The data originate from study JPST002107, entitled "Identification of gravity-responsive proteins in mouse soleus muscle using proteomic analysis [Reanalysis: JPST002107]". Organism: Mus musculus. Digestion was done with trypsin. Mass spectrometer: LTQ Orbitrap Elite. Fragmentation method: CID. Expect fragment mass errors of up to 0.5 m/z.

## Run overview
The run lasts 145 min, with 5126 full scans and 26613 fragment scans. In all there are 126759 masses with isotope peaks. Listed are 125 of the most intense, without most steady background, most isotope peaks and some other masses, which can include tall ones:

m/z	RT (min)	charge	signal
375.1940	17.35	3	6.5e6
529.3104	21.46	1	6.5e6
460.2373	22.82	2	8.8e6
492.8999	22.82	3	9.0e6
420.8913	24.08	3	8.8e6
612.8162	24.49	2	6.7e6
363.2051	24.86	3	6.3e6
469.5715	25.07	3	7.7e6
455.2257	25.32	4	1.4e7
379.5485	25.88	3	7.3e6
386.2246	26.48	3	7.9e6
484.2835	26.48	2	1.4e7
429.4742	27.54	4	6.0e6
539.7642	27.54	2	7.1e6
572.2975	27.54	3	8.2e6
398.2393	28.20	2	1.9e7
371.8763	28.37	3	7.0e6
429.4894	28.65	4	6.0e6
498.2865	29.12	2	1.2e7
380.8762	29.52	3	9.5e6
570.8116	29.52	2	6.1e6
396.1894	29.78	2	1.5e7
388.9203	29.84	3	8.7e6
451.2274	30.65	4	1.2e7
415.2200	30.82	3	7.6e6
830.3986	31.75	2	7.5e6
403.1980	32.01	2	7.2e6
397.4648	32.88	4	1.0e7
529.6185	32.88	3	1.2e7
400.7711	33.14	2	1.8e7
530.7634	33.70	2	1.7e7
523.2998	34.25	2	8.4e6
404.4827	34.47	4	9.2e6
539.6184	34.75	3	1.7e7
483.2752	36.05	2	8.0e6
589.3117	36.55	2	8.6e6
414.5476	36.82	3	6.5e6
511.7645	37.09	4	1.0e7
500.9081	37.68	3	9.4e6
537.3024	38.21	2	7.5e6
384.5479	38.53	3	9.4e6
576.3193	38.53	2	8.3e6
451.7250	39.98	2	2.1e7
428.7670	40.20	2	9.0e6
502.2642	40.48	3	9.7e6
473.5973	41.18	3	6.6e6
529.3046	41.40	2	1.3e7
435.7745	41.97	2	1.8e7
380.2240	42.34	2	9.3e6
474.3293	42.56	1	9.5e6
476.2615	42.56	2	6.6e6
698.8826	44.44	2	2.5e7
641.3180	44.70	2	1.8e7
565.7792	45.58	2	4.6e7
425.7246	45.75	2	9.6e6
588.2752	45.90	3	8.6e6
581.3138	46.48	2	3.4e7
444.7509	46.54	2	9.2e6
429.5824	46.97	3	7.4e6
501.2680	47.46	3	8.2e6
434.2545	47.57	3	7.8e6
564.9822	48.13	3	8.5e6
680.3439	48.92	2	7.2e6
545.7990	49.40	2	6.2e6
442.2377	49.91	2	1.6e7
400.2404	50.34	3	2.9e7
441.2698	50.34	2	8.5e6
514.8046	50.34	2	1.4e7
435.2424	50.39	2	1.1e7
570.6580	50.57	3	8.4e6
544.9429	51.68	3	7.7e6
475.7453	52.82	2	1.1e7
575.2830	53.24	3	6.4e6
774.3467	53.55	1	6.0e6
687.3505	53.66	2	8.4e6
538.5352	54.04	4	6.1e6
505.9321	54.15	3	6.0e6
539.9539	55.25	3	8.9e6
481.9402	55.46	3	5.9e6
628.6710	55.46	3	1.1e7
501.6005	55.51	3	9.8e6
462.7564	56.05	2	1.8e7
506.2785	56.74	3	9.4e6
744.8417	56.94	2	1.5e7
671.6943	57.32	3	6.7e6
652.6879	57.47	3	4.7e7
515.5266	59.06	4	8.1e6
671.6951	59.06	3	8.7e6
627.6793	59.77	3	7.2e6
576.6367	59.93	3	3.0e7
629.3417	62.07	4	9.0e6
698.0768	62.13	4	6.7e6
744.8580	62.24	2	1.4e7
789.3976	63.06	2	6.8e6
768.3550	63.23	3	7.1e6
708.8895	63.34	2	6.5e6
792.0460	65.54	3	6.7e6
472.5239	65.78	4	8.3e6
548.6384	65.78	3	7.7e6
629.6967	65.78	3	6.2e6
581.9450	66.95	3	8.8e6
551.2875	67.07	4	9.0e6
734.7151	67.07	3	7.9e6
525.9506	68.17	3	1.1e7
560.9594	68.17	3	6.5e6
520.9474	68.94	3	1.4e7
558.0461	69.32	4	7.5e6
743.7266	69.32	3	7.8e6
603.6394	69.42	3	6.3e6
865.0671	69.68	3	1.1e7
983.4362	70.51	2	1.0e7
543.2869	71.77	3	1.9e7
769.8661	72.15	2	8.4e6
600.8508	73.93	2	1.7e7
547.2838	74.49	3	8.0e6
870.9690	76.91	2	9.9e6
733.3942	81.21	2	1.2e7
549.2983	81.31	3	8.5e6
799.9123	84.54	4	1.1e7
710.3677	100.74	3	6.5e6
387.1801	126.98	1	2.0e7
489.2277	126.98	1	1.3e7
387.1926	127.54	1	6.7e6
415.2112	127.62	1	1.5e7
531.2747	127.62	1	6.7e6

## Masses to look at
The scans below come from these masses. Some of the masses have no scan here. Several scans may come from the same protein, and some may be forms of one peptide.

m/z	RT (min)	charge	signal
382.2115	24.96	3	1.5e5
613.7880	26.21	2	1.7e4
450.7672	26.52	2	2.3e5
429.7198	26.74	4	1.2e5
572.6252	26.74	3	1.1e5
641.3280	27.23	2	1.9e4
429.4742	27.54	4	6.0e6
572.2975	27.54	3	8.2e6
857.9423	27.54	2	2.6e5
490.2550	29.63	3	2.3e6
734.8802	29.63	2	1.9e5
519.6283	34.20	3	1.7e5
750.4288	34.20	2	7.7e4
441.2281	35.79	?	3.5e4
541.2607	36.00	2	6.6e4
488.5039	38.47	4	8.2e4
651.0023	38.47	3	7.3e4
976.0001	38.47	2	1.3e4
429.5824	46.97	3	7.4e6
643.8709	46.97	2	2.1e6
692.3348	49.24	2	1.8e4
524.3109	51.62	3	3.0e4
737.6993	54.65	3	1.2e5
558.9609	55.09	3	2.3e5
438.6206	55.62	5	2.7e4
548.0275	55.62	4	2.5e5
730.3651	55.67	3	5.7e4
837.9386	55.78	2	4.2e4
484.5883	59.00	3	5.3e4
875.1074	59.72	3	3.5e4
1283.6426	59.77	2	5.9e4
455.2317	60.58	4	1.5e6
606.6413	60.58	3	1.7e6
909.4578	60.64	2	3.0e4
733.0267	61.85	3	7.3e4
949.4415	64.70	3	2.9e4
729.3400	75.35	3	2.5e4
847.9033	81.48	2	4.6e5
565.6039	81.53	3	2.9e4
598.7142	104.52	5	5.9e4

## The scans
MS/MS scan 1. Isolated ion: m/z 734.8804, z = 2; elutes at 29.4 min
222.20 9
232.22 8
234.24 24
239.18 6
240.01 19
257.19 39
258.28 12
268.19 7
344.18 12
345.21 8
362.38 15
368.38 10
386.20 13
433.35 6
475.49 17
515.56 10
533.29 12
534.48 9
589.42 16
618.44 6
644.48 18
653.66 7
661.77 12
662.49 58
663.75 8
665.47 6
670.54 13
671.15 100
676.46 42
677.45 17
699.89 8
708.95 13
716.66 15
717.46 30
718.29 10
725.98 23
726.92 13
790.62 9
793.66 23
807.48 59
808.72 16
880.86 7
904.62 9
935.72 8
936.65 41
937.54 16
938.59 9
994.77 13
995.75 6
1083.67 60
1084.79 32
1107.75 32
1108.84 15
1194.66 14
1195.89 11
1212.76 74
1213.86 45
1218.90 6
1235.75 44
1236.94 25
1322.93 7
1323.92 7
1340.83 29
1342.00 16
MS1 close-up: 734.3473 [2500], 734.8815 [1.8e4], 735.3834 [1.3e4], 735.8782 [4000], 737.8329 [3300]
Marked peaks: 234.24 (y2 +SK); 362.38 (y3 +Q); 475.49 (y4 +L); 589.42 (y5 +N); 676.46 (y6 +S); 807.48 (y7 +M); 936.65 (y8 +E); 1083.67 (y9 +F); 1212.76 (y10 +E); 1340.83 (y11 +K); 671.15 (y11++); 257.19 (b2 +KK); 386.20 (b3 +E); 533.29 (b4 +F); 662.49 (b5 +E); 793.66 (b6 +M); 994.77 (b8 +SN); 1107.75 (b9 +L); 1235.75 (b10 +Q); 618.44 (b10++); 790.62 (y7-NH3); 1194.66 (y10-H2O); 239.18 (b2-H2O); 368.38 (b3-H2O); 515.56 (b4-H2O); 644.48 (b5-H2O); 1218.90 (b10-NH3); 725.98 (prec-H2O++); 677.45 (y6 13C); 937.54 (y8 13C); 995.75 (b8 13C); 1084.79 (y9 13C); 1108.84 (b9 13C); 1213.86 (y10 13C); 1236.94 (b10 13C); 1342.00 (y11 13C)
Best hit: KKEFEMSNLQSK (prob. 0.99)
From: Myosin-1 (Myh1, Q5SX40) (or a close relative)

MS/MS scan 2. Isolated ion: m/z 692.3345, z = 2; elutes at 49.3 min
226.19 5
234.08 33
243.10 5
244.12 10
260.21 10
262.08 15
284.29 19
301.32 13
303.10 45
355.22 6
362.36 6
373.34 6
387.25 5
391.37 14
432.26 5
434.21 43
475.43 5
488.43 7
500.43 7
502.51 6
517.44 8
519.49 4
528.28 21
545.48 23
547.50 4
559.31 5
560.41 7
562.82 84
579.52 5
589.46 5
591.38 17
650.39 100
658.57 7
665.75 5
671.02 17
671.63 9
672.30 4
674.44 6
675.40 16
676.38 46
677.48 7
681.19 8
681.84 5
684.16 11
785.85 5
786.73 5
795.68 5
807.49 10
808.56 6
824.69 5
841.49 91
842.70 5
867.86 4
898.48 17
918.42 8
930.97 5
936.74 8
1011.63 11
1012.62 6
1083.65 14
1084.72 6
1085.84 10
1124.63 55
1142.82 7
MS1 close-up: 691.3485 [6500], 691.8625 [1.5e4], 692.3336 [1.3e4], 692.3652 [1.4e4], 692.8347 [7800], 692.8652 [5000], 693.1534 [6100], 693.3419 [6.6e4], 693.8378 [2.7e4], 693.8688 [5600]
Compared with scan 1, this peptide measures about 85.09 Da lighter. Shared peaks include scan 1's y2, y3, y4, y5, y6, y7 and y9. Moved by the same mass: that scan's b3 to 301.32 (b2 here).
Marked peaks: 234.08 (y2 +SK); 362.36 (y3 +Q); 475.43 (y4 +L); 589.46 (y5 +N); 676.38 (y6 +S); 807.49 (y7 +M); 1083.65 (y9 +FE); 301.32 (b2 +(+43.01)-KE); 658.57 (y6-H2O); 918.42 (y8-H2O); 284.29 (b2-NH3); 559.31 (b4-H2O); 560.41 (b4-NH3); 677.48 (y6 13C); 808.56 (y7 13C); 1084.72 (y9 13C)
Best hit: (+43.01)-KEFEMSNLQSK (prob. 0.55) or K(+43.01)EFEMSNLQSK (prob. 0.35)
These differ only in where the modification sits.
From: Myosin-1 (Myh1, Q5SX40) (or a close relative)

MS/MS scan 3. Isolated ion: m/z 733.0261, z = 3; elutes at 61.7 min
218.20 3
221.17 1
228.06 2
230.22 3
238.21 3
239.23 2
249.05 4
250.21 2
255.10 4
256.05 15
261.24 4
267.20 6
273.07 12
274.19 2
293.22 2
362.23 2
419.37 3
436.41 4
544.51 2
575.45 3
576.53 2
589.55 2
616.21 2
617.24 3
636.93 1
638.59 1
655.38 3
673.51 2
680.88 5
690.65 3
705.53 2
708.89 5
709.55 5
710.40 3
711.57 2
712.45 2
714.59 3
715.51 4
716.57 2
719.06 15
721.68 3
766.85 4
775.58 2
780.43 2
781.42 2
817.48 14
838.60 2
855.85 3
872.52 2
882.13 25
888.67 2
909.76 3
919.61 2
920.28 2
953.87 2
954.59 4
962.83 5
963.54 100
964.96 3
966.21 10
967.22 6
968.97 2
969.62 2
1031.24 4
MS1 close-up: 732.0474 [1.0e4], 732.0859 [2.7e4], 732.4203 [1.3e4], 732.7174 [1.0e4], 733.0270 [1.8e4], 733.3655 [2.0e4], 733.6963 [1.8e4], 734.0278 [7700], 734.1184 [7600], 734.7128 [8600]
Marked peaks: 261.24 (y2 +NK); 575.45 (y5 +SQV); 888.67 (y8 +IAE); 780.43 (y14++); 909.76 (y16++ +EE); 966.21 (y17++ +L); 267.20 (b2 +HE); 709.55 (b6); 655.38 (b11++); 919.61 (b16++); 362.23 (b3-H2O); 710.40 (b6 13C)
Best hit: HELEEAEERADIAESQVNK (prob. 0.90)
From: Myosin-1 (Myh1, Q5SX40) (or a close relative)

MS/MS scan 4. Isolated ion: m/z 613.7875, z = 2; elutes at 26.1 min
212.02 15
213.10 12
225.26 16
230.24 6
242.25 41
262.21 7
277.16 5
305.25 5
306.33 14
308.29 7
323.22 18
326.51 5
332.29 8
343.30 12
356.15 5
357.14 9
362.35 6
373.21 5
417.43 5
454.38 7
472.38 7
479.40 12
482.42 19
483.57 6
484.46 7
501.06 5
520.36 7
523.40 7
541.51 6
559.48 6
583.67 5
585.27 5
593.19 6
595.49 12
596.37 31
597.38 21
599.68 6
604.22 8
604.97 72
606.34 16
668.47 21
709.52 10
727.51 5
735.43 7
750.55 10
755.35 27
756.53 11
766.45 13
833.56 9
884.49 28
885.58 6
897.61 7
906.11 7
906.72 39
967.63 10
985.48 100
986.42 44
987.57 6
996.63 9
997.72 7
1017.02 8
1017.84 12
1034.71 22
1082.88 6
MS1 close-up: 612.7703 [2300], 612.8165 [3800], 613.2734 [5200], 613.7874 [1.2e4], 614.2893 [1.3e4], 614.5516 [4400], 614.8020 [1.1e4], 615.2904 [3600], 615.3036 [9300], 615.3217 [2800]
Marked peaks: 262.21 (y2 +SR); 668.47 (y5 +GE(+57.02)Y); 755.35 (y6 +S); 884.49 (y7 +E); 985.48 (y8 +T); 242.25 (b2 +LQ); 343.30 (b3 +T); 472.38 (b4 +E); 559.48 (b5 +S); 225.26 (b2-NH3); 454.38 (b4-H2O); 604.97 (prec-H2O++); 756.53 (y6 13C); 885.58 (y7 13C); 986.42 (y8 13C)
Best hit: LQTESGE(+57.02)YSR (prob. 0.50)
From: Myosin-1 (Myh1, Q5SX40), if the peptide is right

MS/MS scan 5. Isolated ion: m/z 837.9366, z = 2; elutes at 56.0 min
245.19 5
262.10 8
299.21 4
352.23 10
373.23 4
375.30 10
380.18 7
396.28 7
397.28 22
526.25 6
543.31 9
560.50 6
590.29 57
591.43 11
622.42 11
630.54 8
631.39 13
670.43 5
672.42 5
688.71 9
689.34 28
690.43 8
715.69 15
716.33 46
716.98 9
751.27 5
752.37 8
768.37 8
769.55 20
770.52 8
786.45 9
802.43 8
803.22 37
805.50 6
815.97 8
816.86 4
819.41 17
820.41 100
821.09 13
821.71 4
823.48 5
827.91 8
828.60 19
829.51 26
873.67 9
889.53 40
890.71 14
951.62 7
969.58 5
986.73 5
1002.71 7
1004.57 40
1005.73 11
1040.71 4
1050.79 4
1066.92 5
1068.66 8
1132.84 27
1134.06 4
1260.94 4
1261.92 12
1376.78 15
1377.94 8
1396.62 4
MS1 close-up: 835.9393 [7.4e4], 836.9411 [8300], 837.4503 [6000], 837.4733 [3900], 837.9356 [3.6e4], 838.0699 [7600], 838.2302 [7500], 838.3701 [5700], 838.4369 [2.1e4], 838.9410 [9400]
Marked peaks: none
Best hit: none found

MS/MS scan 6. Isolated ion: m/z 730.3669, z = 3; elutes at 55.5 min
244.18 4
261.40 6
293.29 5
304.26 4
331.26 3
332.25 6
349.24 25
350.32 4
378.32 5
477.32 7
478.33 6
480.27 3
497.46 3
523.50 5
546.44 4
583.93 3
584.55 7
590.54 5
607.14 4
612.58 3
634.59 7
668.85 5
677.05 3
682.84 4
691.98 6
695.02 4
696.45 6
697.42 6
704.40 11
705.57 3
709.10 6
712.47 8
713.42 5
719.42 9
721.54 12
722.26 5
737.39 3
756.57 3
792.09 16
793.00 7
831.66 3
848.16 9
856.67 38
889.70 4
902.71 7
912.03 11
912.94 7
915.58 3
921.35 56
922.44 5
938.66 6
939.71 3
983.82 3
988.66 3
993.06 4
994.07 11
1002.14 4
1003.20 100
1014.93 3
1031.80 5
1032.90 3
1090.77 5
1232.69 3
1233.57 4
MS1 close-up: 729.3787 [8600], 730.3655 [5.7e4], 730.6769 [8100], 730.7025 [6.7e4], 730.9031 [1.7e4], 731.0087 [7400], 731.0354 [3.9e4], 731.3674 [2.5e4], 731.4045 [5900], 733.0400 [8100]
Marked peaks: 261.40 (y2 +NK); 546.44 (y4 +RE); 634.59 (y10++); 691.98 (y11++ +D); 792.09 (y13++ +SL); 856.67 (y14++ +E); 921.35 (y15++ +E); 349.24 (b3 +NAY); 912.03 (y15-H2O++); 331.26 (b3-H2O); 332.25 (b3-NH3); 350.32 (b3 13C)
Best hit: NAYEESLDHLETLKRENK (prob. 0.90)
From: Myosin-1 (Myh1, Q5SX40)

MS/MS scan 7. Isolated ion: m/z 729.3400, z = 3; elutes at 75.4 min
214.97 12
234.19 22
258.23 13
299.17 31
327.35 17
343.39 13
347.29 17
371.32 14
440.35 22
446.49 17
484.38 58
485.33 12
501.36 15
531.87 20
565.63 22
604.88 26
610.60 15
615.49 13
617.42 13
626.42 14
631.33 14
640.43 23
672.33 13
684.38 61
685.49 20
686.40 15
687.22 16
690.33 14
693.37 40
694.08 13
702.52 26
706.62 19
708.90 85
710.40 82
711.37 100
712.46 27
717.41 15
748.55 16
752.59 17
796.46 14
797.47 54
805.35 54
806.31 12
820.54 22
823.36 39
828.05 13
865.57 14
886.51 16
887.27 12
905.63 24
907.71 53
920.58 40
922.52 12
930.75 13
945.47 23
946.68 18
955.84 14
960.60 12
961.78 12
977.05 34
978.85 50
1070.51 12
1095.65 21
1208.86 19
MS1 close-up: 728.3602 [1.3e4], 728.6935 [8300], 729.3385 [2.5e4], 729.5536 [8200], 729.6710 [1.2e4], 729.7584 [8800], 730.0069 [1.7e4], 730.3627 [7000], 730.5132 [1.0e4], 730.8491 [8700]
Marked peaks: 234.19 (y2 +SK); 347.29 (y3 +I); 446.49 (y4 +V); 706.62 (y6 +ME); 820.54 (y7 +N); 907.71 (y8 +S); 978.85 (y9 +A); 752.59 (b6); 865.57 (b7 +I); 1095.65 (b9 +DD); 1208.86 (b10 +L); 604.88 (b10++); 640.43 (b11++ +A); 920.58 (b16++); 977.05 (b17++ +I); 797.47 (b14-H2O++)
Best hit: SEM(+15.99)KMEIDDLASNMEVISK (prob. 0.50) or SEMKM(+15.99)EIDDLASNMEVISK (prob. 0.45)
These differ only in where the modification sits.
From: Myosin-1 (Myh1, Q5SX40)

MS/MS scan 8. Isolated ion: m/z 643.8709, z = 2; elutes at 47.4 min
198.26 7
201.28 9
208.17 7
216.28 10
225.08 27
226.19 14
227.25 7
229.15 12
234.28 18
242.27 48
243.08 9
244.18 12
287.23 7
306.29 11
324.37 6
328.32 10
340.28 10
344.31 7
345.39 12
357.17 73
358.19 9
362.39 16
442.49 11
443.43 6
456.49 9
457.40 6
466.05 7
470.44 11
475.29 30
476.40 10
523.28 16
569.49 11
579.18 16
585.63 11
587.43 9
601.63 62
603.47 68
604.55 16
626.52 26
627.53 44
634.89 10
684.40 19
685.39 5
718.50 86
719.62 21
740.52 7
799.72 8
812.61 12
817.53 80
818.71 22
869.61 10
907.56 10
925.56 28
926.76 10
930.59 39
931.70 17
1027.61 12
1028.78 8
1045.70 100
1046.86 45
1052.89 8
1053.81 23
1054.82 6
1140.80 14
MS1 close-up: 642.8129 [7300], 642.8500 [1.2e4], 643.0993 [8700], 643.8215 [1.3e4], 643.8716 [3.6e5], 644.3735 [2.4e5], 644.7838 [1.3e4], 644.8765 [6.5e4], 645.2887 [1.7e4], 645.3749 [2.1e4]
Marked peaks: 234.28 (y2 +SK); 362.39 (y3 +Q); 475.29 (y4 +L); 603.47 (y5 +K); 718.50 (y6 +D); 817.53 (y7 +V); 930.59 (y8 +L); 466.05 (y8++); 1045.70 (y9 +D); 587.43 (y10++ +Q); 242.27 (b2 +LQ); 357.17 (b3 +D); 470.44 (b4 +L); 569.49 (b5 +V); 684.40 (b6 +D); 812.61 (b7 +K); 925.56 (b8 +L); 1053.81 (b9 +Q); 1140.80 (b10 +S); 216.28 (y2-H2O); 344.31 (y3-H2O); 799.72 (y7-H2O); 1027.61 (y9-H2O); 225.08 (b2-NH3); 340.28 (b3-NH3); 907.56 (b8-H2O); 442.49 (a4); 634.89 (prec-H2O++); 358.19 (b3 13C); 476.40 (y4 13C); 604.55 (y5 13C); 685.39 (b6 13C); 719.62 (y6 13C); 818.71 (y7 13C); 931.70 (y8 13C); 1028.78 (y9-H2O 13C); 1046.86 (y9 13C); 1054.82 (b9 13C)
Best hit: LQDLVDKLQSK (prob. 0.99)
From: Myosin-1 (Myh1, Q5SX40)

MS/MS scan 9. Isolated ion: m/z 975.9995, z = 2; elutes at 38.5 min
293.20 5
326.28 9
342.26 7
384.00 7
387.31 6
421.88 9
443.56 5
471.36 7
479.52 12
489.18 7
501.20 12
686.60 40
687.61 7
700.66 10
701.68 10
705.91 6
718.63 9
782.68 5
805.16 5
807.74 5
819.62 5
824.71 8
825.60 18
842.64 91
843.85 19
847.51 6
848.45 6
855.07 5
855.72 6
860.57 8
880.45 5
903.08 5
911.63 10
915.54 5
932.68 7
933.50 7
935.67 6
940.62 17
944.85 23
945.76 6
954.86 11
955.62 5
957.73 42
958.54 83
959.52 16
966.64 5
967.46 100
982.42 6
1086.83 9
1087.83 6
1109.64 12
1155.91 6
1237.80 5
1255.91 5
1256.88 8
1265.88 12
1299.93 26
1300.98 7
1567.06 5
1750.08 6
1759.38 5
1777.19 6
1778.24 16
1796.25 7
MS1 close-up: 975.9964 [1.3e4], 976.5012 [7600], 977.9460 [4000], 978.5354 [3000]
Marked peaks: 387.31 (y3 +VLR); 686.60 (y5 +K(+57.02)N); 842.64 (y6 +R); 957.73 (y7 +D); 1086.83 (y8 +E); 855.07 (y13++); 911.63 (y14++ +L); 1109.64 (b9); 1265.88 (b10 +R); 1777.19 (b14); 824.71 (y6-H2O); 825.60 (y6-NH3); 940.62 (y7-NH3); 326.28 (b3-H2O); 718.63 (b6-H2O); 847.51 (b7-H2O); 848.45 (b7-NH3); 966.64 (a8); 1237.80 (a10); 479.52 (y7++ or a4); 967.46 (prec-H2O++); 687.61 (y5 13C); 1087.83 (y8 13C)
Best hit: ELTYQTEEDRK(+57.02)NVLR (prob. 0.90)
From: Myosin-1 (Myh1, Q5SX40) (or a close relative)

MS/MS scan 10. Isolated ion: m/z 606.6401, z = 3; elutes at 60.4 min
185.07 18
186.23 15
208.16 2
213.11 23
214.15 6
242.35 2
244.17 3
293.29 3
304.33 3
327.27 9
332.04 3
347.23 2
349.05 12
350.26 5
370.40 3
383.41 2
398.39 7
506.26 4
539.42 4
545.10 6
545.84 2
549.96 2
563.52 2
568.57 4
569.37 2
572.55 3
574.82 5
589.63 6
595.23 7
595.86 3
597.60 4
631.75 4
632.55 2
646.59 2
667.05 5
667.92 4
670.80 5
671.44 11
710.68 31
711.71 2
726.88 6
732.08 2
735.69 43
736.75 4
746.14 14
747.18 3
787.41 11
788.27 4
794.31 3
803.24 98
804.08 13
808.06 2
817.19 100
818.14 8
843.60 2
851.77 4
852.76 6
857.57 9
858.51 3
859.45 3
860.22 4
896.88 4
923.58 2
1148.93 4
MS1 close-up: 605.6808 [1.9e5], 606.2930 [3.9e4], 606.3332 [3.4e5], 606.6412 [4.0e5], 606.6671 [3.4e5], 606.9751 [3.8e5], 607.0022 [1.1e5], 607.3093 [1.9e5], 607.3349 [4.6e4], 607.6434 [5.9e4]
Relative to scan 6, this peptide measures about 371.18 Da lighter. Recurring here: that scan's b3. Moved by the same mass, divided by the ion's charge: that scan's y11++ to 506.26 (y8++ here), y14++ to 670.80 (y11++ here), y15++ to 735.69 (y12++ here).
Marked peaks: 506.26 (y8++); 670.80 (y11++ +ESL); 735.69 (y12++ +E); 817.19 (y13++ +Y); 349.05 (b3 +NAY)
Best hit: NAYEESLDHLETLKR (prob. 0.99)
From: Myosin-1 (Myh1, Q5SX40)

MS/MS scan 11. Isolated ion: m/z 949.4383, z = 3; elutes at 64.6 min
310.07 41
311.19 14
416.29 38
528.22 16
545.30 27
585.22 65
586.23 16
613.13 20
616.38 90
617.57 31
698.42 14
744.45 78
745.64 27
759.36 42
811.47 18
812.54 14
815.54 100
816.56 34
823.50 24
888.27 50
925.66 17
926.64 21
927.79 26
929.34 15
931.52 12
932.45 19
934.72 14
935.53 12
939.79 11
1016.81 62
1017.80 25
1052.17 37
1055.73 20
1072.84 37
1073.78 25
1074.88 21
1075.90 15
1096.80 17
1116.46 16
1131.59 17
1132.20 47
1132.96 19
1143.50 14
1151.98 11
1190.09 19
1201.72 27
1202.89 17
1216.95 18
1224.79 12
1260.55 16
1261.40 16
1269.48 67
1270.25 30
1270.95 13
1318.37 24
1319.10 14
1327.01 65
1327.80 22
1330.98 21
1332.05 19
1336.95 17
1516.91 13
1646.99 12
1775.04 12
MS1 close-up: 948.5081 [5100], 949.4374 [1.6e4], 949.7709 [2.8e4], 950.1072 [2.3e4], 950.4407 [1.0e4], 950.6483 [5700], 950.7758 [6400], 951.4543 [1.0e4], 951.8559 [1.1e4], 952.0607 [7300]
Marked peaks: 416.29 (y3 +LQR); 545.30 (y4 +E); 616.38 (y5 +A); 744.45 (y6 +K); 815.54 (y7 +A); 1201.72 (y10 +EQE); 1131.59 (y18++); 1269.48 (y20++ +C(+57.02)D); 1327.01 (y21++ +D); 310.07 (b2 +(+57.02)-HD); 585.22 (b4 +C(+57.02)D); 698.42 (b5 +L); 811.47 (b6 +L); 613.13 (b9++ +REQ); 823.50 (b12++ +YEE); 888.27 (b13++ +E); 1016.81 (b15++ +QE); 1052.17 (b16++ +A); 1116.46 (b17++ +K); 1151.98 (b18++ +A); 1336.95 (b21++ +ELQ); 931.52 (y15-H2O++); 586.23 (b4 13C); 617.57 (y5 13C); 745.64 (y6 13C); 816.56 (y7 13C); 1202.89 (y10 13C)
Best hit: (+57.02)-HDC(+57.02)DLLREQYEEEQEAKAELQR (prob. 0.65) or H(+57.02)DC(+57.02)DLLREQYEEEQEAKAELQR (prob. 0.20)
These differ only in where the modification sits.
From: Myosin-1 (Myh1, Q5SX40) (or a close relative)

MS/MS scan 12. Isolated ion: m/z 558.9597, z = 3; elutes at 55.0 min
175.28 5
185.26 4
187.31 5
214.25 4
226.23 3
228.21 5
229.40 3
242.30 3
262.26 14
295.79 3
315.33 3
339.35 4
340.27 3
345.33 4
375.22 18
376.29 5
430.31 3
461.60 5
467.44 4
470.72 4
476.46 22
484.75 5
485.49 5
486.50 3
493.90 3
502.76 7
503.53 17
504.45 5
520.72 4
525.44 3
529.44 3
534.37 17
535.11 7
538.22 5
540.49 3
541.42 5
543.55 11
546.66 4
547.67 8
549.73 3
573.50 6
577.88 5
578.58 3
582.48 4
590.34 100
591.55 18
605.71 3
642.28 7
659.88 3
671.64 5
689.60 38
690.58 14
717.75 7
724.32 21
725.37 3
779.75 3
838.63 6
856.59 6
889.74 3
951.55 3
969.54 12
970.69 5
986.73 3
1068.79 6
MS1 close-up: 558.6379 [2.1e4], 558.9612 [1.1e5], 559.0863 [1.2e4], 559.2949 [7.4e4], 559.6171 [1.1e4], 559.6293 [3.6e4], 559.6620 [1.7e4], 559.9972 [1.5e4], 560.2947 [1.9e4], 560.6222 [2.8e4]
Marked peaks: 175.28 (y1 +R); 262.26 (y2 +S); 375.22 (y3 +L); 503.53 (y4 +Q); 590.34 (y5 +S); 689.60 (y6 +V); 889.74 (y8 +SL); 717.75 (y12++); 242.30 (b2 +QL); 543.55 (b9++); 339.35 (b3-H2O); 969.54 (b8-NH3); 534.37 (b9-H2O++); 214.25 (a2); 376.29 (y3 13C); 504.45 (y4 13C); 690.58 (y6 13C); 970.69 (b8-NH3 13C)
Best hit: QLDEK(+57.02)DSLVSQLSR (prob. 0.45) or QLDE(+57.02)KDSLVSQLSR (prob. 0.20) or QLDEKD(+57.02)SLVSQLSR (prob. 0.05)
These differ only in where the modification sits.
From: Myosin-1 (Myh1, Q5SX40), if the peptide is right

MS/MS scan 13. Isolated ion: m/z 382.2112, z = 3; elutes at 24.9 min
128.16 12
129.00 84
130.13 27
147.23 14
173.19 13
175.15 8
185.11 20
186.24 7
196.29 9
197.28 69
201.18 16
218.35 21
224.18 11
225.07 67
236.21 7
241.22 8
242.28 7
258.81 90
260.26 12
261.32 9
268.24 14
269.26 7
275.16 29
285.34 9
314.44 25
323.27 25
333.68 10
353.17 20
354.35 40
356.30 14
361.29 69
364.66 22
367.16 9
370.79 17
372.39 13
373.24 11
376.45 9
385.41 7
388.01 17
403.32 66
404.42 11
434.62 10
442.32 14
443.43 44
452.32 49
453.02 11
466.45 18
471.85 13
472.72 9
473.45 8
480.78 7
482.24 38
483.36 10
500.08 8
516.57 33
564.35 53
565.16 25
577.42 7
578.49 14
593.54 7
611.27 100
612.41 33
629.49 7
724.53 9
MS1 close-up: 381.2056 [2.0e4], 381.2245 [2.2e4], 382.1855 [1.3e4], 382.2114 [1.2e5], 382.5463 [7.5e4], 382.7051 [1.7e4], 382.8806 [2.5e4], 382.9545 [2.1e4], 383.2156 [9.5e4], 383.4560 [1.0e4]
Marked peaks: 147.23 (y1 +K); 218.35 (y2 +A); 403.32 (y3 +K(+57.02)); 516.57 (y4 +I); 258.81 (y4++); 323.27 (y5++ +E); 388.01 (y6++ +E); 452.32 (y7++ +E); 629.49 (b5); 385.41 (y3-H2O); 500.08 (b8++ or y8-H2O++); 376.45 (prec-H2O+++); 404.42 (y3 13C)
Best hit: QLEEEIK(+57.02)AK (prob. 0.75)
From: Myosin-1 (Myh1, Q5SX40), if the peptide is right

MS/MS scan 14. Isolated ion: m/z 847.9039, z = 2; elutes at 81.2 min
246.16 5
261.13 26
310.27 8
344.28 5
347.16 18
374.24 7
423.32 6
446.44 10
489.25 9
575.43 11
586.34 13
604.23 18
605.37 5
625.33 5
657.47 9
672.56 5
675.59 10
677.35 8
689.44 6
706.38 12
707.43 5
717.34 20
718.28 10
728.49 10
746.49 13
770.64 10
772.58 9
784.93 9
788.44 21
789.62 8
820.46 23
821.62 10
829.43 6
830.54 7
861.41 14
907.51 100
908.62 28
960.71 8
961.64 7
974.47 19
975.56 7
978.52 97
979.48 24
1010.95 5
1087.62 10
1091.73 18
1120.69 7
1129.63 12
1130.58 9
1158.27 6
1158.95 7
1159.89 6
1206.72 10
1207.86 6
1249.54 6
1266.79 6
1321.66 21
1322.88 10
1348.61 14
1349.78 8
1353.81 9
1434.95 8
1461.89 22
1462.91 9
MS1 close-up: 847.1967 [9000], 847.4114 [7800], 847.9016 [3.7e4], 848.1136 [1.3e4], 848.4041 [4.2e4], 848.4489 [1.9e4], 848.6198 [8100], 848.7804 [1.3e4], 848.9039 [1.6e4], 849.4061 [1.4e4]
Marked peaks: 347.16 (y3 +ISK); 446.44 (y4 +V); 575.43 (y5 +E); 706.38 (y6 +M); 820.46 (y7 +N); 907.51 (y8 +S); 978.52 (y9 +A); 1091.73 (y10 +L); 1206.72 (y11 +D); 1321.66 (y12 +D); 261.13 (b2 +ME); 374.24 (b3 +I); 489.25 (b4 +D); 604.23 (b5 +D); 717.34 (b6 +L); 788.44 (b7 +A); 1120.69 (b10 +SNM); 1249.54 (b11 +E); 1348.61 (b12 +V); 586.34 (b5-H2O); 605.37 (b5 13C); 707.43 (y6 13C); 718.28 (b6 13C); 789.62 (b7 13C); 821.62 (y7 13C); 908.62 (y8 13C); 979.48 (y9 13C); 1207.86 (y11 13C); 1349.78 (b12 13C)
Best hit: MEIDDLASNMEVISK (prob. 0.99)
From: Myosin-1 (Myh1, Q5SX40)

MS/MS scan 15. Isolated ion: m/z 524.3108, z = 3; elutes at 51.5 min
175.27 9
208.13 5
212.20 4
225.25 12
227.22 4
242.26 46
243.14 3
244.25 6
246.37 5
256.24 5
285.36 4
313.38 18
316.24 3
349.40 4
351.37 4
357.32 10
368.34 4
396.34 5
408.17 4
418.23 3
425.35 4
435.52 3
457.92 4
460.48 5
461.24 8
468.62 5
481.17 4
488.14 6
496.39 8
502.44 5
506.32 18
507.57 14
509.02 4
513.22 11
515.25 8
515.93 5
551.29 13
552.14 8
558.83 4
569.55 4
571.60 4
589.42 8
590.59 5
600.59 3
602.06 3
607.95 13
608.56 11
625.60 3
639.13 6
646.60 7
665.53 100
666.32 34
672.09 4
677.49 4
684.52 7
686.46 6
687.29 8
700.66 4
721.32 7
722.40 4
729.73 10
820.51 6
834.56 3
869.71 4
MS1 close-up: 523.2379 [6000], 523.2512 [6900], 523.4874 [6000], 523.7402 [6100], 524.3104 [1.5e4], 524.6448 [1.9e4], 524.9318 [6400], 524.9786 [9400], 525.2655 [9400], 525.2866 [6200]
Compared with scan 8, the neutral mass is about 284.18 Da heavier. The peaks in common include that scan's b2 and b5. Moved by the same mass, divided by the ion's charge: that scan's y8++ to 607.95 (y10++ here), y10++ to 729.73 (y12++ here).
Marked peaks: 246.37 (y2 +VK); 461.24 (y4 +SK); 589.42 (y5 +Q); 607.95 (y10++); 665.53 (y11++ +D); 729.73 (y12++ +Q); 242.26 (b2 +LQ); 569.55 (b5 +DLV); 225.25 (b2-NH3); 357.32 (b3 or y3-NH3); 551.29 (y9++ or b5-H2O)
Best hit: LQDLVDK(+57.02)LQSKVK (prob. 0.70)
From: Myosin-1 (Myh1, Q5SX40), if the peptide is right

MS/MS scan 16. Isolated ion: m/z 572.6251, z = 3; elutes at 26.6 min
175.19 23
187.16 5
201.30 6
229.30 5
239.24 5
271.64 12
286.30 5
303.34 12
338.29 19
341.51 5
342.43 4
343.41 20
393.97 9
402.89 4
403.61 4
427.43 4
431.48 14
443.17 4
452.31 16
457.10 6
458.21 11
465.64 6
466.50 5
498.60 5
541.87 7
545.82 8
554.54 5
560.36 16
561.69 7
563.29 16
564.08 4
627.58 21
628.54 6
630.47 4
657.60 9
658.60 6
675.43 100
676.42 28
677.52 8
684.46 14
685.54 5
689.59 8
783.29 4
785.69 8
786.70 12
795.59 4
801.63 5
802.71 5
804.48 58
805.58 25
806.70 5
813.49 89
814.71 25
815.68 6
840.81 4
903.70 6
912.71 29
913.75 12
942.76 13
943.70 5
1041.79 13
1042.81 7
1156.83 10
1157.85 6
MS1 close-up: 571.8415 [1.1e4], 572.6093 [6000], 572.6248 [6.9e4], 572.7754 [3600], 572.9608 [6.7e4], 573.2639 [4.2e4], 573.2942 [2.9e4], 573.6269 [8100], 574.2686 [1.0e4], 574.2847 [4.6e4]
Marked peaks: 175.19 (y1 +R); 303.34 (y2 +K); 431.48 (y3 +Q); 560.36 (y4 +E); 675.43 (y5 +N(+0.98)); 338.29 (y5++); 804.48 (y6 +E); 402.89 (y6++); 903.70 (y7 +V); 452.31 (y7++); 627.58 (b5); 684.46 (b6 +G); 813.49 (b7 +E); 912.71 (b8 +V); 286.30 (y2-NH3); 657.60 (y11-H2O++); 239.24 (b2-NH3); 795.59 (b7-H2O); 628.54 (b5 13C); 676.42 (y5 13C); 685.54 (b6 13C); 805.58 (y6 13C); 913.75 (b8 13C)
Best hit: VRELEGEVEN(+0.98)EQKR (prob. 0.95)
From: Myosin-1 (Myh1, Q5SX40) (or a close relative)

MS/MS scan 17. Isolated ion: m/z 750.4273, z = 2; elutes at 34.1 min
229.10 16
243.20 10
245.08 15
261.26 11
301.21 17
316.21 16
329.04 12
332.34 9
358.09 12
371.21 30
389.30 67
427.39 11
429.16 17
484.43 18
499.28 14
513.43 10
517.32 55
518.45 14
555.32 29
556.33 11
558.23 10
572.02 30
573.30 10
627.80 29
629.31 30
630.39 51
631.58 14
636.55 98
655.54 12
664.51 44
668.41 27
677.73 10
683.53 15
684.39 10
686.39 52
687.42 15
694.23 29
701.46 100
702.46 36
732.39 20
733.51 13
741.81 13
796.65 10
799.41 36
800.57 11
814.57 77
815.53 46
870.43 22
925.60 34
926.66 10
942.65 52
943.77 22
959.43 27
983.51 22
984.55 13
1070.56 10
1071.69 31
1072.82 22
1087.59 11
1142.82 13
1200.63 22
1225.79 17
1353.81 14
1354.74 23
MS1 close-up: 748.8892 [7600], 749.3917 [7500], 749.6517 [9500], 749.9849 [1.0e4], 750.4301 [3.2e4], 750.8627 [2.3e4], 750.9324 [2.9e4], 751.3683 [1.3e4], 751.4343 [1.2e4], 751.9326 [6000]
Marked peaks: 332.34 (y3 +GKK); 389.30 (y4 +G); 517.32 (y5 +K); 630.39 (y6 +L); 701.46 (y7 +A); 814.57 (y8 +L); 942.65 (y9 +Q); 1071.69 (y10 +E); 1142.82 (y11 +A); 572.02 (y11++); 636.55 (y12++ +E); 229.10 (b2 +LD); 358.09 (b3 +E); 429.16 (b4 +A); 558.23 (b5 +E); 686.39 (b6 +Q); 799.41 (b7 +L); 870.43 (b8 +A); 983.51 (b9 +L); 1225.79 (b12 +KGG); 1353.81 (b13 +K); 371.21 (y4-H2O); 499.28 (y5-H2O); 925.60 (y9-NH3); 518.45 (y5 13C); 631.58 (y6 13C); 687.42 (b6 13C); 702.46 (y7 13C); 800.57 (b7 13C); 815.53 (y8 13C); 926.66 (y9-NH3 13C); 943.77 (y9 13C); 984.55 (b9 13C); 1072.82 (y10 13C)
Best hit: LDEAEQLALKGGKK (prob. 0.50) or LDEAEQIALKGGKK (prob. 0.50)
I/L variants: identical fragment masses.
From: Myosin-1 (Myh1, Q5SX40) (or a close relative)

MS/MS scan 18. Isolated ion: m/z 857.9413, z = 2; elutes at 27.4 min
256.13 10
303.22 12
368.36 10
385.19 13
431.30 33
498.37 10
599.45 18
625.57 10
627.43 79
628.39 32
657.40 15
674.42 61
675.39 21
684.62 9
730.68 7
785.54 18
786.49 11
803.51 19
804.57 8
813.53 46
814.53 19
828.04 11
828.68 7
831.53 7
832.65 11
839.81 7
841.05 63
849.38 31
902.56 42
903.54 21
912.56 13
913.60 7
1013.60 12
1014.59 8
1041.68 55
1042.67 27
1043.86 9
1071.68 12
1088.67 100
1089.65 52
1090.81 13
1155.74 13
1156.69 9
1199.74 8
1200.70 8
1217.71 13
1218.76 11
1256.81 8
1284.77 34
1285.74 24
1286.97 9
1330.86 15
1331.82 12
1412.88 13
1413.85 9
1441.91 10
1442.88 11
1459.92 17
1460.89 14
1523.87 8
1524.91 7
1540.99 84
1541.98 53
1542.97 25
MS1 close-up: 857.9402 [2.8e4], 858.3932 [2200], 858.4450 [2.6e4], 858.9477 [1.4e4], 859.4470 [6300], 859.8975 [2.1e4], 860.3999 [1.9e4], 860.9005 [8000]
Relative to scan 16, this peptide measures about 0.99 Da lighter. Recurring here: scan 16's b5, b6, b7, b8, y2 and y3.
Marked peaks: 303.22 (y2 +KR); 431.30 (y3 +Q); 674.42 (y5 +NE); 803.51 (y6 +E); 902.56 (y7 +V); 1088.67 (y9 +GE); 1217.71 (y10 +E); 1330.86 (y11 +L); 1459.92 (y12 +E); 730.68 (y12++); 385.19 (b3 +VRE); 498.37 (b4 +L); 627.43 (b5 +E); 684.62 (b6 +G); 813.53 (b7 +E); 912.56 (b8 +V); 1041.68 (b9 +E); 1155.74 (b10 +N); 1284.77 (b11 +E); 1412.88 (b12 +Q); 1540.99 (b13 +K); 657.40 (y5-NH3); 1071.68 (y9-NH3); 1199.74 (y10-H2O); 1442.88 (y12-NH3); 368.36 (b3-NH3); 1523.87 (b13-NH3); 599.45 (a5); 1256.81 (a11); 785.54 (y6-H2O or a7); 1013.60 (y8-H2O or a9); 849.38 (prec-H2O++); 628.39 (b5 13C); 675.39 (y5 13C); 804.57 (y6 13C); 814.53 (b7 13C); 903.54 (y7 13C); 913.60 (b8 13C); 1042.67 (b9 13C); 1089.65 (y9 13C); 1156.69 (b10 13C); 1218.76 (y10 13C); 1285.74 (b11 13C); 1331.82 (y11 13C); 1413.85 (b12 13C); 1460.89 (y12 13C); 1524.91 (b13-NH3 13C); 1541.98 (b13 13C)
Best hit: VRELEGEVENEQKR (prob. 0.99)
From: Myosin-1 (Myh1, Q5SX40) (or a close relative)

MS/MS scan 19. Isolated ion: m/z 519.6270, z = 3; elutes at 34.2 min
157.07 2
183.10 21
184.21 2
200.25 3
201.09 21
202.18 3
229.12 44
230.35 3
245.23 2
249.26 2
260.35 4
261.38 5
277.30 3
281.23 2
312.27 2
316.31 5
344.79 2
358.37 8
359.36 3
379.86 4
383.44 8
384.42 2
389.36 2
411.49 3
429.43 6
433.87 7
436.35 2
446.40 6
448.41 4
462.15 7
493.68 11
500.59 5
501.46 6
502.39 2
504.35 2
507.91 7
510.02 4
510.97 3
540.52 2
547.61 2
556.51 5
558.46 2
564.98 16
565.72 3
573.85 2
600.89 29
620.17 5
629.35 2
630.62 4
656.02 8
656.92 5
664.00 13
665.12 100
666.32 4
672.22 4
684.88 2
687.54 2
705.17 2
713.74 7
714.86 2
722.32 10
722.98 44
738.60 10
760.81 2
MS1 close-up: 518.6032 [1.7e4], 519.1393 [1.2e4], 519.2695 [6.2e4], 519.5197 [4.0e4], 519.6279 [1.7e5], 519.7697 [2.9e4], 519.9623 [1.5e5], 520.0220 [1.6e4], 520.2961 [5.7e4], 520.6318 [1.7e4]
Marked peaks: 389.36 (y3 +GK(+57.02)K); 446.40 (y4 +G); 687.54 (y6 +LK); 379.86 (y7++ +A); 500.59 (y9++ +QL); 564.98 (y10++ +E); 665.12 (y12++ +EA); 722.32 (y13++ +D); 229.12 (b2 +LD); 358.37 (b3 +E); 656.02 (y12-H2O++); 201.09 (a2)
Best hit: LDEAEQLALKGGK(+57.02)K (prob. 0.30) or LDEAEQIALKGGK(+57.02)K (prob. 0.30) or LDEAEQLALK(+57.02)GGKK (prob. 0.10)
From: Myosin-1 (Myh1, Q5SX40) (or a close relative), if the peptide is right

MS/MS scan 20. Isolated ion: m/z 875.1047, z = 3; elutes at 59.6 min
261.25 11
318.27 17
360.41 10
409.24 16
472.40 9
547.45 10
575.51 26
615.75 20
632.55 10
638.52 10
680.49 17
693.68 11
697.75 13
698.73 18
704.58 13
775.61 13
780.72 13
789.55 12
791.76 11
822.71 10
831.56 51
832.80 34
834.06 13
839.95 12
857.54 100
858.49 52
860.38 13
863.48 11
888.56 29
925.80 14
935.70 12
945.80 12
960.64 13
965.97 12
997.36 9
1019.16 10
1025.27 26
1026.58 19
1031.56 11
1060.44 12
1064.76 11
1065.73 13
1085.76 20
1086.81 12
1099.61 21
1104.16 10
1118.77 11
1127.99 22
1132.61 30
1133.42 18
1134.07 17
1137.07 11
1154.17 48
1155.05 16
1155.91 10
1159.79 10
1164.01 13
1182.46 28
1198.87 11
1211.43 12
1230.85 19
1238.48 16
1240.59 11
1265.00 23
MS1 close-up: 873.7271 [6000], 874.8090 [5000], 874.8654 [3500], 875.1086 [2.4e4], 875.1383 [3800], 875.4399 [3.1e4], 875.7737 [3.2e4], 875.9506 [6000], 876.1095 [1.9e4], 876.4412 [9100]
Marked peaks: 261.25 (y2 +NK); 360.41 (y3 +V); 575.51 (y5 +SQ); 704.58 (y6 +E); 888.56 (y8 +IA); 1230.85 (y11 +RAD); 680.49 (y12++ +E); 780.72 (y14++ +AE); 693.68 (b5); 935.70 (b7 +LE); 1064.76 (b8 +E); 697.75 (b11++ +AEE); 960.64 (b16++); 1025.27 (b17++ +E); 1132.61 (b19++ +SQ); 1182.46 (b20++ +V); 1154.17 (y20-H2O++); 547.45 (b4-NH3); 789.55 (b6-NH3); 1118.77 (b9-NH3); 775.61 (y7 or b12++)
Best hit: (+57.02)-KIQHELEEAEERADIAESQVNK (prob. 0.45) or KIQH(+57.02)ELEEAEERADIAESQVNK (prob. 0.10) or K(+57.02)IQHELEEAEERADIAESQVNK (prob. 0.10)
These differ only in where the modification sits.
From: Myosin-1 (Myh1, Q5SX40) (or a close relative), if the peptide is right

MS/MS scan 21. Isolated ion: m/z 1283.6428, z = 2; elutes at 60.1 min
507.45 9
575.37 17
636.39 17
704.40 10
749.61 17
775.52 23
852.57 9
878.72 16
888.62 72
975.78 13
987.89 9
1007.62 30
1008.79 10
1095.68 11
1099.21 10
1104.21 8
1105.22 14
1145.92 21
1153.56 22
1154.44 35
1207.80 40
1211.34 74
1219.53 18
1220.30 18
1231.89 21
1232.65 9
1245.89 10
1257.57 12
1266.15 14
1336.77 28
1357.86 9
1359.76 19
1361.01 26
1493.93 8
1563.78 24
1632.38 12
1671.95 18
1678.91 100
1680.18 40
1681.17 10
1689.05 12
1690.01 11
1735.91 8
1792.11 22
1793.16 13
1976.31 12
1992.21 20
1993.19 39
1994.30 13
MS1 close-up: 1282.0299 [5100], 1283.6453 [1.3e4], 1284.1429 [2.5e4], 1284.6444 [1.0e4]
Marked peaks: 575.37 (y5); 704.40 (y6 +E); 775.52 (y7 +A); 888.62 (y8 +I); 1359.76 (y12); 1689.05 (y15 +EAE); 1099.21 (y19++); 507.45 (b4); 636.39 (b5 +E); 749.61 (b6 +L); 878.72 (b7 +E); 1007.62 (b8 +E); 1207.80 (b10 +AE); 1336.77 (b11 +E); 1563.78 (b13 +RA); 1678.91 (b14 +D); 1792.11 (b15 +I); 1992.21 (b17 +AE); 1104.21 (b19++ +SQ); 1671.95 (y15-NH3); 1008.79 (b8 13C); 1690.01 (y15 13C); 1793.16 (b15 13C)
Best hit: KIQHELEEAEERADIAESQVNK (prob. 0.50) or KLQHELEEAEERADIAESQVNK (prob. 0.50)
I/L variants: identical fragment masses.
From: Myosin-1 (Myh1, Q5SX40) (or a close relative)

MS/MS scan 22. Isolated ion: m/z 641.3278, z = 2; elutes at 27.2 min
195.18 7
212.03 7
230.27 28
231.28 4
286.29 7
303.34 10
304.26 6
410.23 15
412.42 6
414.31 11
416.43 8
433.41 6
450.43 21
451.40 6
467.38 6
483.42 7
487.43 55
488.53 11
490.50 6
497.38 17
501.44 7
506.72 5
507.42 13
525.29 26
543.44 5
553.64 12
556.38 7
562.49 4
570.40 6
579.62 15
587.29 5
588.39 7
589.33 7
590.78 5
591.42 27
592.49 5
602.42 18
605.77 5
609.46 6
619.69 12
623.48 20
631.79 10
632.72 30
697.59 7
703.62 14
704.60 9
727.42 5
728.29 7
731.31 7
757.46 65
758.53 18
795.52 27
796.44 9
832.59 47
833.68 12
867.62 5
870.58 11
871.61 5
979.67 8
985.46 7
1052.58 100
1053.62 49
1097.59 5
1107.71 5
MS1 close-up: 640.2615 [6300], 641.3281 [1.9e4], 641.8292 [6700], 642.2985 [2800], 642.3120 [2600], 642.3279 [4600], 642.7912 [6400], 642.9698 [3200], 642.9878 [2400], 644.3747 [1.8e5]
Marked peaks: none
Best hit: no confident match

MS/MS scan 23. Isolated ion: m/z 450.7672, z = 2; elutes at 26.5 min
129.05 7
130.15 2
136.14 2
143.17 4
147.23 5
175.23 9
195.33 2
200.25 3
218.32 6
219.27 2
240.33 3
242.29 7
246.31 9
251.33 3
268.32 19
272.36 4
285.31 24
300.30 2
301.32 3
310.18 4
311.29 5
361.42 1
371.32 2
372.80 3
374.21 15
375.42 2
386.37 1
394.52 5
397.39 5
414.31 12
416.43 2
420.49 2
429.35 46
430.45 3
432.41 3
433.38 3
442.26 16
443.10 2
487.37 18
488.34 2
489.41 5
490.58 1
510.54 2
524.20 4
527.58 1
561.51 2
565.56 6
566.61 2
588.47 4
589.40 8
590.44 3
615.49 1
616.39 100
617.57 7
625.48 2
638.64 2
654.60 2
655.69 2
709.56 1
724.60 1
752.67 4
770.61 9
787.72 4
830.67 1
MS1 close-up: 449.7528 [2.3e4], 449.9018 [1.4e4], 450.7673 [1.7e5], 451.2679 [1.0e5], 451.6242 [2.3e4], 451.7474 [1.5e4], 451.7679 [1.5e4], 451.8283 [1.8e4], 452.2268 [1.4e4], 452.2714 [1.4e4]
Marked peaks: 175.23 (y1 +R); 246.31 (y2 +A); 374.21 (y3 +Q); 487.37 (y4 +L); 616.39 (y5 +E); 285.31 (b2 +IK(+43.01)); 414.31 (b3 +E); 268.32 (b2-NH3); 397.39 (b3-NH3); 488.34 (y4 13C); 617.57 (y5 13C)
Best hit: IK(+43.01)ELQAR (prob. 0.40) or LK(+43.01)ELQAR (prob. 0.40)
I/L variants: identical fragment masses.
From: Myosin-1 (Myh1, Q5SX40) (or a close relative)

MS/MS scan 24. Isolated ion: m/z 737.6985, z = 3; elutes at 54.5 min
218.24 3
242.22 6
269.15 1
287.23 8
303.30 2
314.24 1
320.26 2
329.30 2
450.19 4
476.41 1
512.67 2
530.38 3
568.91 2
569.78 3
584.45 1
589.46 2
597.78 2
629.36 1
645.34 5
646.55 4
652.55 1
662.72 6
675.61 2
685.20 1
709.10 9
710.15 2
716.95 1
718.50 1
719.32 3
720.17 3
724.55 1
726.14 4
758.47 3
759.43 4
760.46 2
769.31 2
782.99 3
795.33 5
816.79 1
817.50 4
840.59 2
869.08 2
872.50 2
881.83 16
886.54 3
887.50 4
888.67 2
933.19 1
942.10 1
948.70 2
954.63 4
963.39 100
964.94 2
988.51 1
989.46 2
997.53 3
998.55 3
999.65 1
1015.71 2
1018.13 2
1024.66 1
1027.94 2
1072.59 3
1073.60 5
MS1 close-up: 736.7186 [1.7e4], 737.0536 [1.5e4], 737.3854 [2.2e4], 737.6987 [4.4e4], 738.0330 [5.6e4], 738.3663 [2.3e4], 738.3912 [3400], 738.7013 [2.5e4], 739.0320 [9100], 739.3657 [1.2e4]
Marked peaks: 218.24 (y2 +AK); 589.46 (y5 +LEE); 709.10 (y12++); 881.83 (y15++ +ETD); 963.39 (y16++ +Y); 287.23 (b2 +(+57.02)-TK); 450.19 (b3 +Y); 795.33 (b6 +ETD); 997.53 (b16++)
Best hit: (+57.02)-TKYETDAIQRTEELEEAK (prob. 0.50) or TK(+57.02)YETDAIQRTEELEEAK (prob. 0.25)
These differ only in where the modification sits.
From: Myosin-1 (Myh1, Q5SX40) (or a close relative), if the peptide is right

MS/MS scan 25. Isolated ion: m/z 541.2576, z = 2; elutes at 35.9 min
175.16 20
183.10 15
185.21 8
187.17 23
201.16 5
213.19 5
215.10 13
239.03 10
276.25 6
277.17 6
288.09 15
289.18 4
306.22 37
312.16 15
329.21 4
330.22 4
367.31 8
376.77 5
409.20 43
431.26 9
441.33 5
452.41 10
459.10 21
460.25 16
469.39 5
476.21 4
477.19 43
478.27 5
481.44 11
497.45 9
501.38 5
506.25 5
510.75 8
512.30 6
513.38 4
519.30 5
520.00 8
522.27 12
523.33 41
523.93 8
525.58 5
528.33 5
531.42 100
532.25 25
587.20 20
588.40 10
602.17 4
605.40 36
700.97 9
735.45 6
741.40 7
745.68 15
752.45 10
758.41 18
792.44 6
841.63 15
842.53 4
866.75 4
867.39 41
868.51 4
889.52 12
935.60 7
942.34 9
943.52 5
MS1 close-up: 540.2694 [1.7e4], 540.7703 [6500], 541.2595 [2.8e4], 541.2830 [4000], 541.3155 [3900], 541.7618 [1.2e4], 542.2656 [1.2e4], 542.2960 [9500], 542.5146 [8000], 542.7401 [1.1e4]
Marked peaks: 175.16 (y1 +R); 306.22 (y2 +M); 605.40 (y4 +QK(+43.01)); 752.45 (y5 +F); 376.77 (y5++); 441.33 (y6++ +E); 201.16 (b2 +EA); 330.22 (b3 +E); 735.45 (y5-NH3); 183.10 (b2-H2O); 312.16 (b3-H2O); 758.41 (b6-H2O); 889.52 (b7-H2O); 477.19 (b4 or y3)
Best hit: EAEFQK(+43.01)MR (prob. 0.90)
From: Myosin-1 (Myh1, Q5SX40) (or a close relative)

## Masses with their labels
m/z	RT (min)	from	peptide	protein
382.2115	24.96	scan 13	QLEEEIK(+57.02)AK (uncertain)	Myh1, if the peptide is right
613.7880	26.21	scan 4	LQTESGE(+57.02)YSR (only a guess)	Myh1, if the peptide is right
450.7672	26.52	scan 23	IK(+43.01)ELQAR (I or L uncertain)	Myh1 (or a close relative)
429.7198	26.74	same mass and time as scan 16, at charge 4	VRELEGEVEN(+0.98)EQKR	Myh1 (or a close relative)
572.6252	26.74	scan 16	VRELEGEVEN(+0.98)EQKR	Myh1 (or a close relative)
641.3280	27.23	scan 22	unassigned	-
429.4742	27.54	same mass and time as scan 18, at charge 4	VRELEGEVENEQKR	Myh1 (or a close relative)
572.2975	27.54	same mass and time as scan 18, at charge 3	VRELEGEVENEQKR	Myh1 (or a close relative)
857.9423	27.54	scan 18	VRELEGEVENEQKR	Myh1 (or a close relative)
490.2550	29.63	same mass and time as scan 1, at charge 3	KKEFEMSNLQSK	Myh1 (or a close relative)
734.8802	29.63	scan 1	KKEFEMSNLQSK	Myh1 (or a close relative)
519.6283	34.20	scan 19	LDEAEQLALKGGK(+57.02)K (only a guess)	Myh1 (or a close relative), if the peptide is right
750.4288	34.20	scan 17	LDEAEQLALKGGKK (I or L uncertain)	Myh1 (or a close relative)
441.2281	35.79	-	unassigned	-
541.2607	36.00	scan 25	EAEFQK(+43.01)MR	Myh1 (or a close relative)
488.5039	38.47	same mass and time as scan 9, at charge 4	ELTYQTEEDRK(+57.02)NVLR	Myh1 (or a close relative)
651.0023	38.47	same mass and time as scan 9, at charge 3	ELTYQTEEDRK(+57.02)NVLR	Myh1 (or a close relative)
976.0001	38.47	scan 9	ELTYQTEEDRK(+57.02)NVLR	Myh1 (or a close relative)
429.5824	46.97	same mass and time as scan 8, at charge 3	LQDLVDKLQSK	Myh1
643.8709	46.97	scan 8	LQDLVDKLQSK	Myh1
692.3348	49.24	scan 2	(+43.01)-KEFEMSNLQSK (site uncertain)	Myh1 (or a close relative)
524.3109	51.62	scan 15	LQDLVDK(+57.02)LQSKVK (uncertain)	Myh1, if the peptide is right
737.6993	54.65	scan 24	(+57.02)-TKYETDAIQRTEELEEAK (only a guess)	Myh1 (or a close relative), if the peptide is right
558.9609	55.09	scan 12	QLDEK(+57.02)DSLVSQLSR (only a guess)	Myh1, if the peptide is right
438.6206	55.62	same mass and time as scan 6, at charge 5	NAYEESLDHLETLKRENK	Myh1
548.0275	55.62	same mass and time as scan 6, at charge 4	NAYEESLDHLETLKRENK	Myh1
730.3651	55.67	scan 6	NAYEESLDHLETLKRENK	Myh1
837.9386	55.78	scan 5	unassigned	-
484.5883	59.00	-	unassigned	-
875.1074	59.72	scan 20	(+57.02)-KIQHELEEAEERADIAESQVNK (only a guess)	Myh1 (or a close relative), if the peptide is right
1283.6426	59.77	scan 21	KIQHELEEAEERADIAESQVNK (I or L uncertain)	Myh1 (or a close relative)
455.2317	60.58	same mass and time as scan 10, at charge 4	NAYEESLDHLETLKR	Myh1
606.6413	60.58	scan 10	NAYEESLDHLETLKR	Myh1
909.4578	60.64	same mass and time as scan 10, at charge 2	NAYEESLDHLETLKR	Myh1
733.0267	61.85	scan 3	HELEEAEERADIAESQVNK	Myh1 (or a close relative)
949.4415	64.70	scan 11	(+57.02)-HDC(+57.02)DLLREQYEEEQEAKAELQR (site uncertain)	Myh1 (or a close relative)
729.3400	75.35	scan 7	SEM(+15.99)KMEIDDLASNMEVISK (site uncertain)	Myh1
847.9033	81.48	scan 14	MEIDDLASNMEVISK	Myh1
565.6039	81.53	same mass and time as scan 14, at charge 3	MEIDDLASNMEVISK	Myh1
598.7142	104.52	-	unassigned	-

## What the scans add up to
- Scans 1, 2, 3, 6, 7, 8, 9, 10, 11, 14, 16, 17, 18, 21, 23 and 25: 15 peptides of Myosin-1 (Myh1, Q5SX40). These scans cover residues 1089-1100, 1115-1121, 1175-1182, 1229-1247, 1345-1366, 1493-1510, 1804-1817, 1826-1839, 1856-1881 and 1905-1926 of its 1942 residues. 10 of the peptides could also come from a close relative. Scans 4, 12, 13, 15, 19, 20 and 24 may belong here too.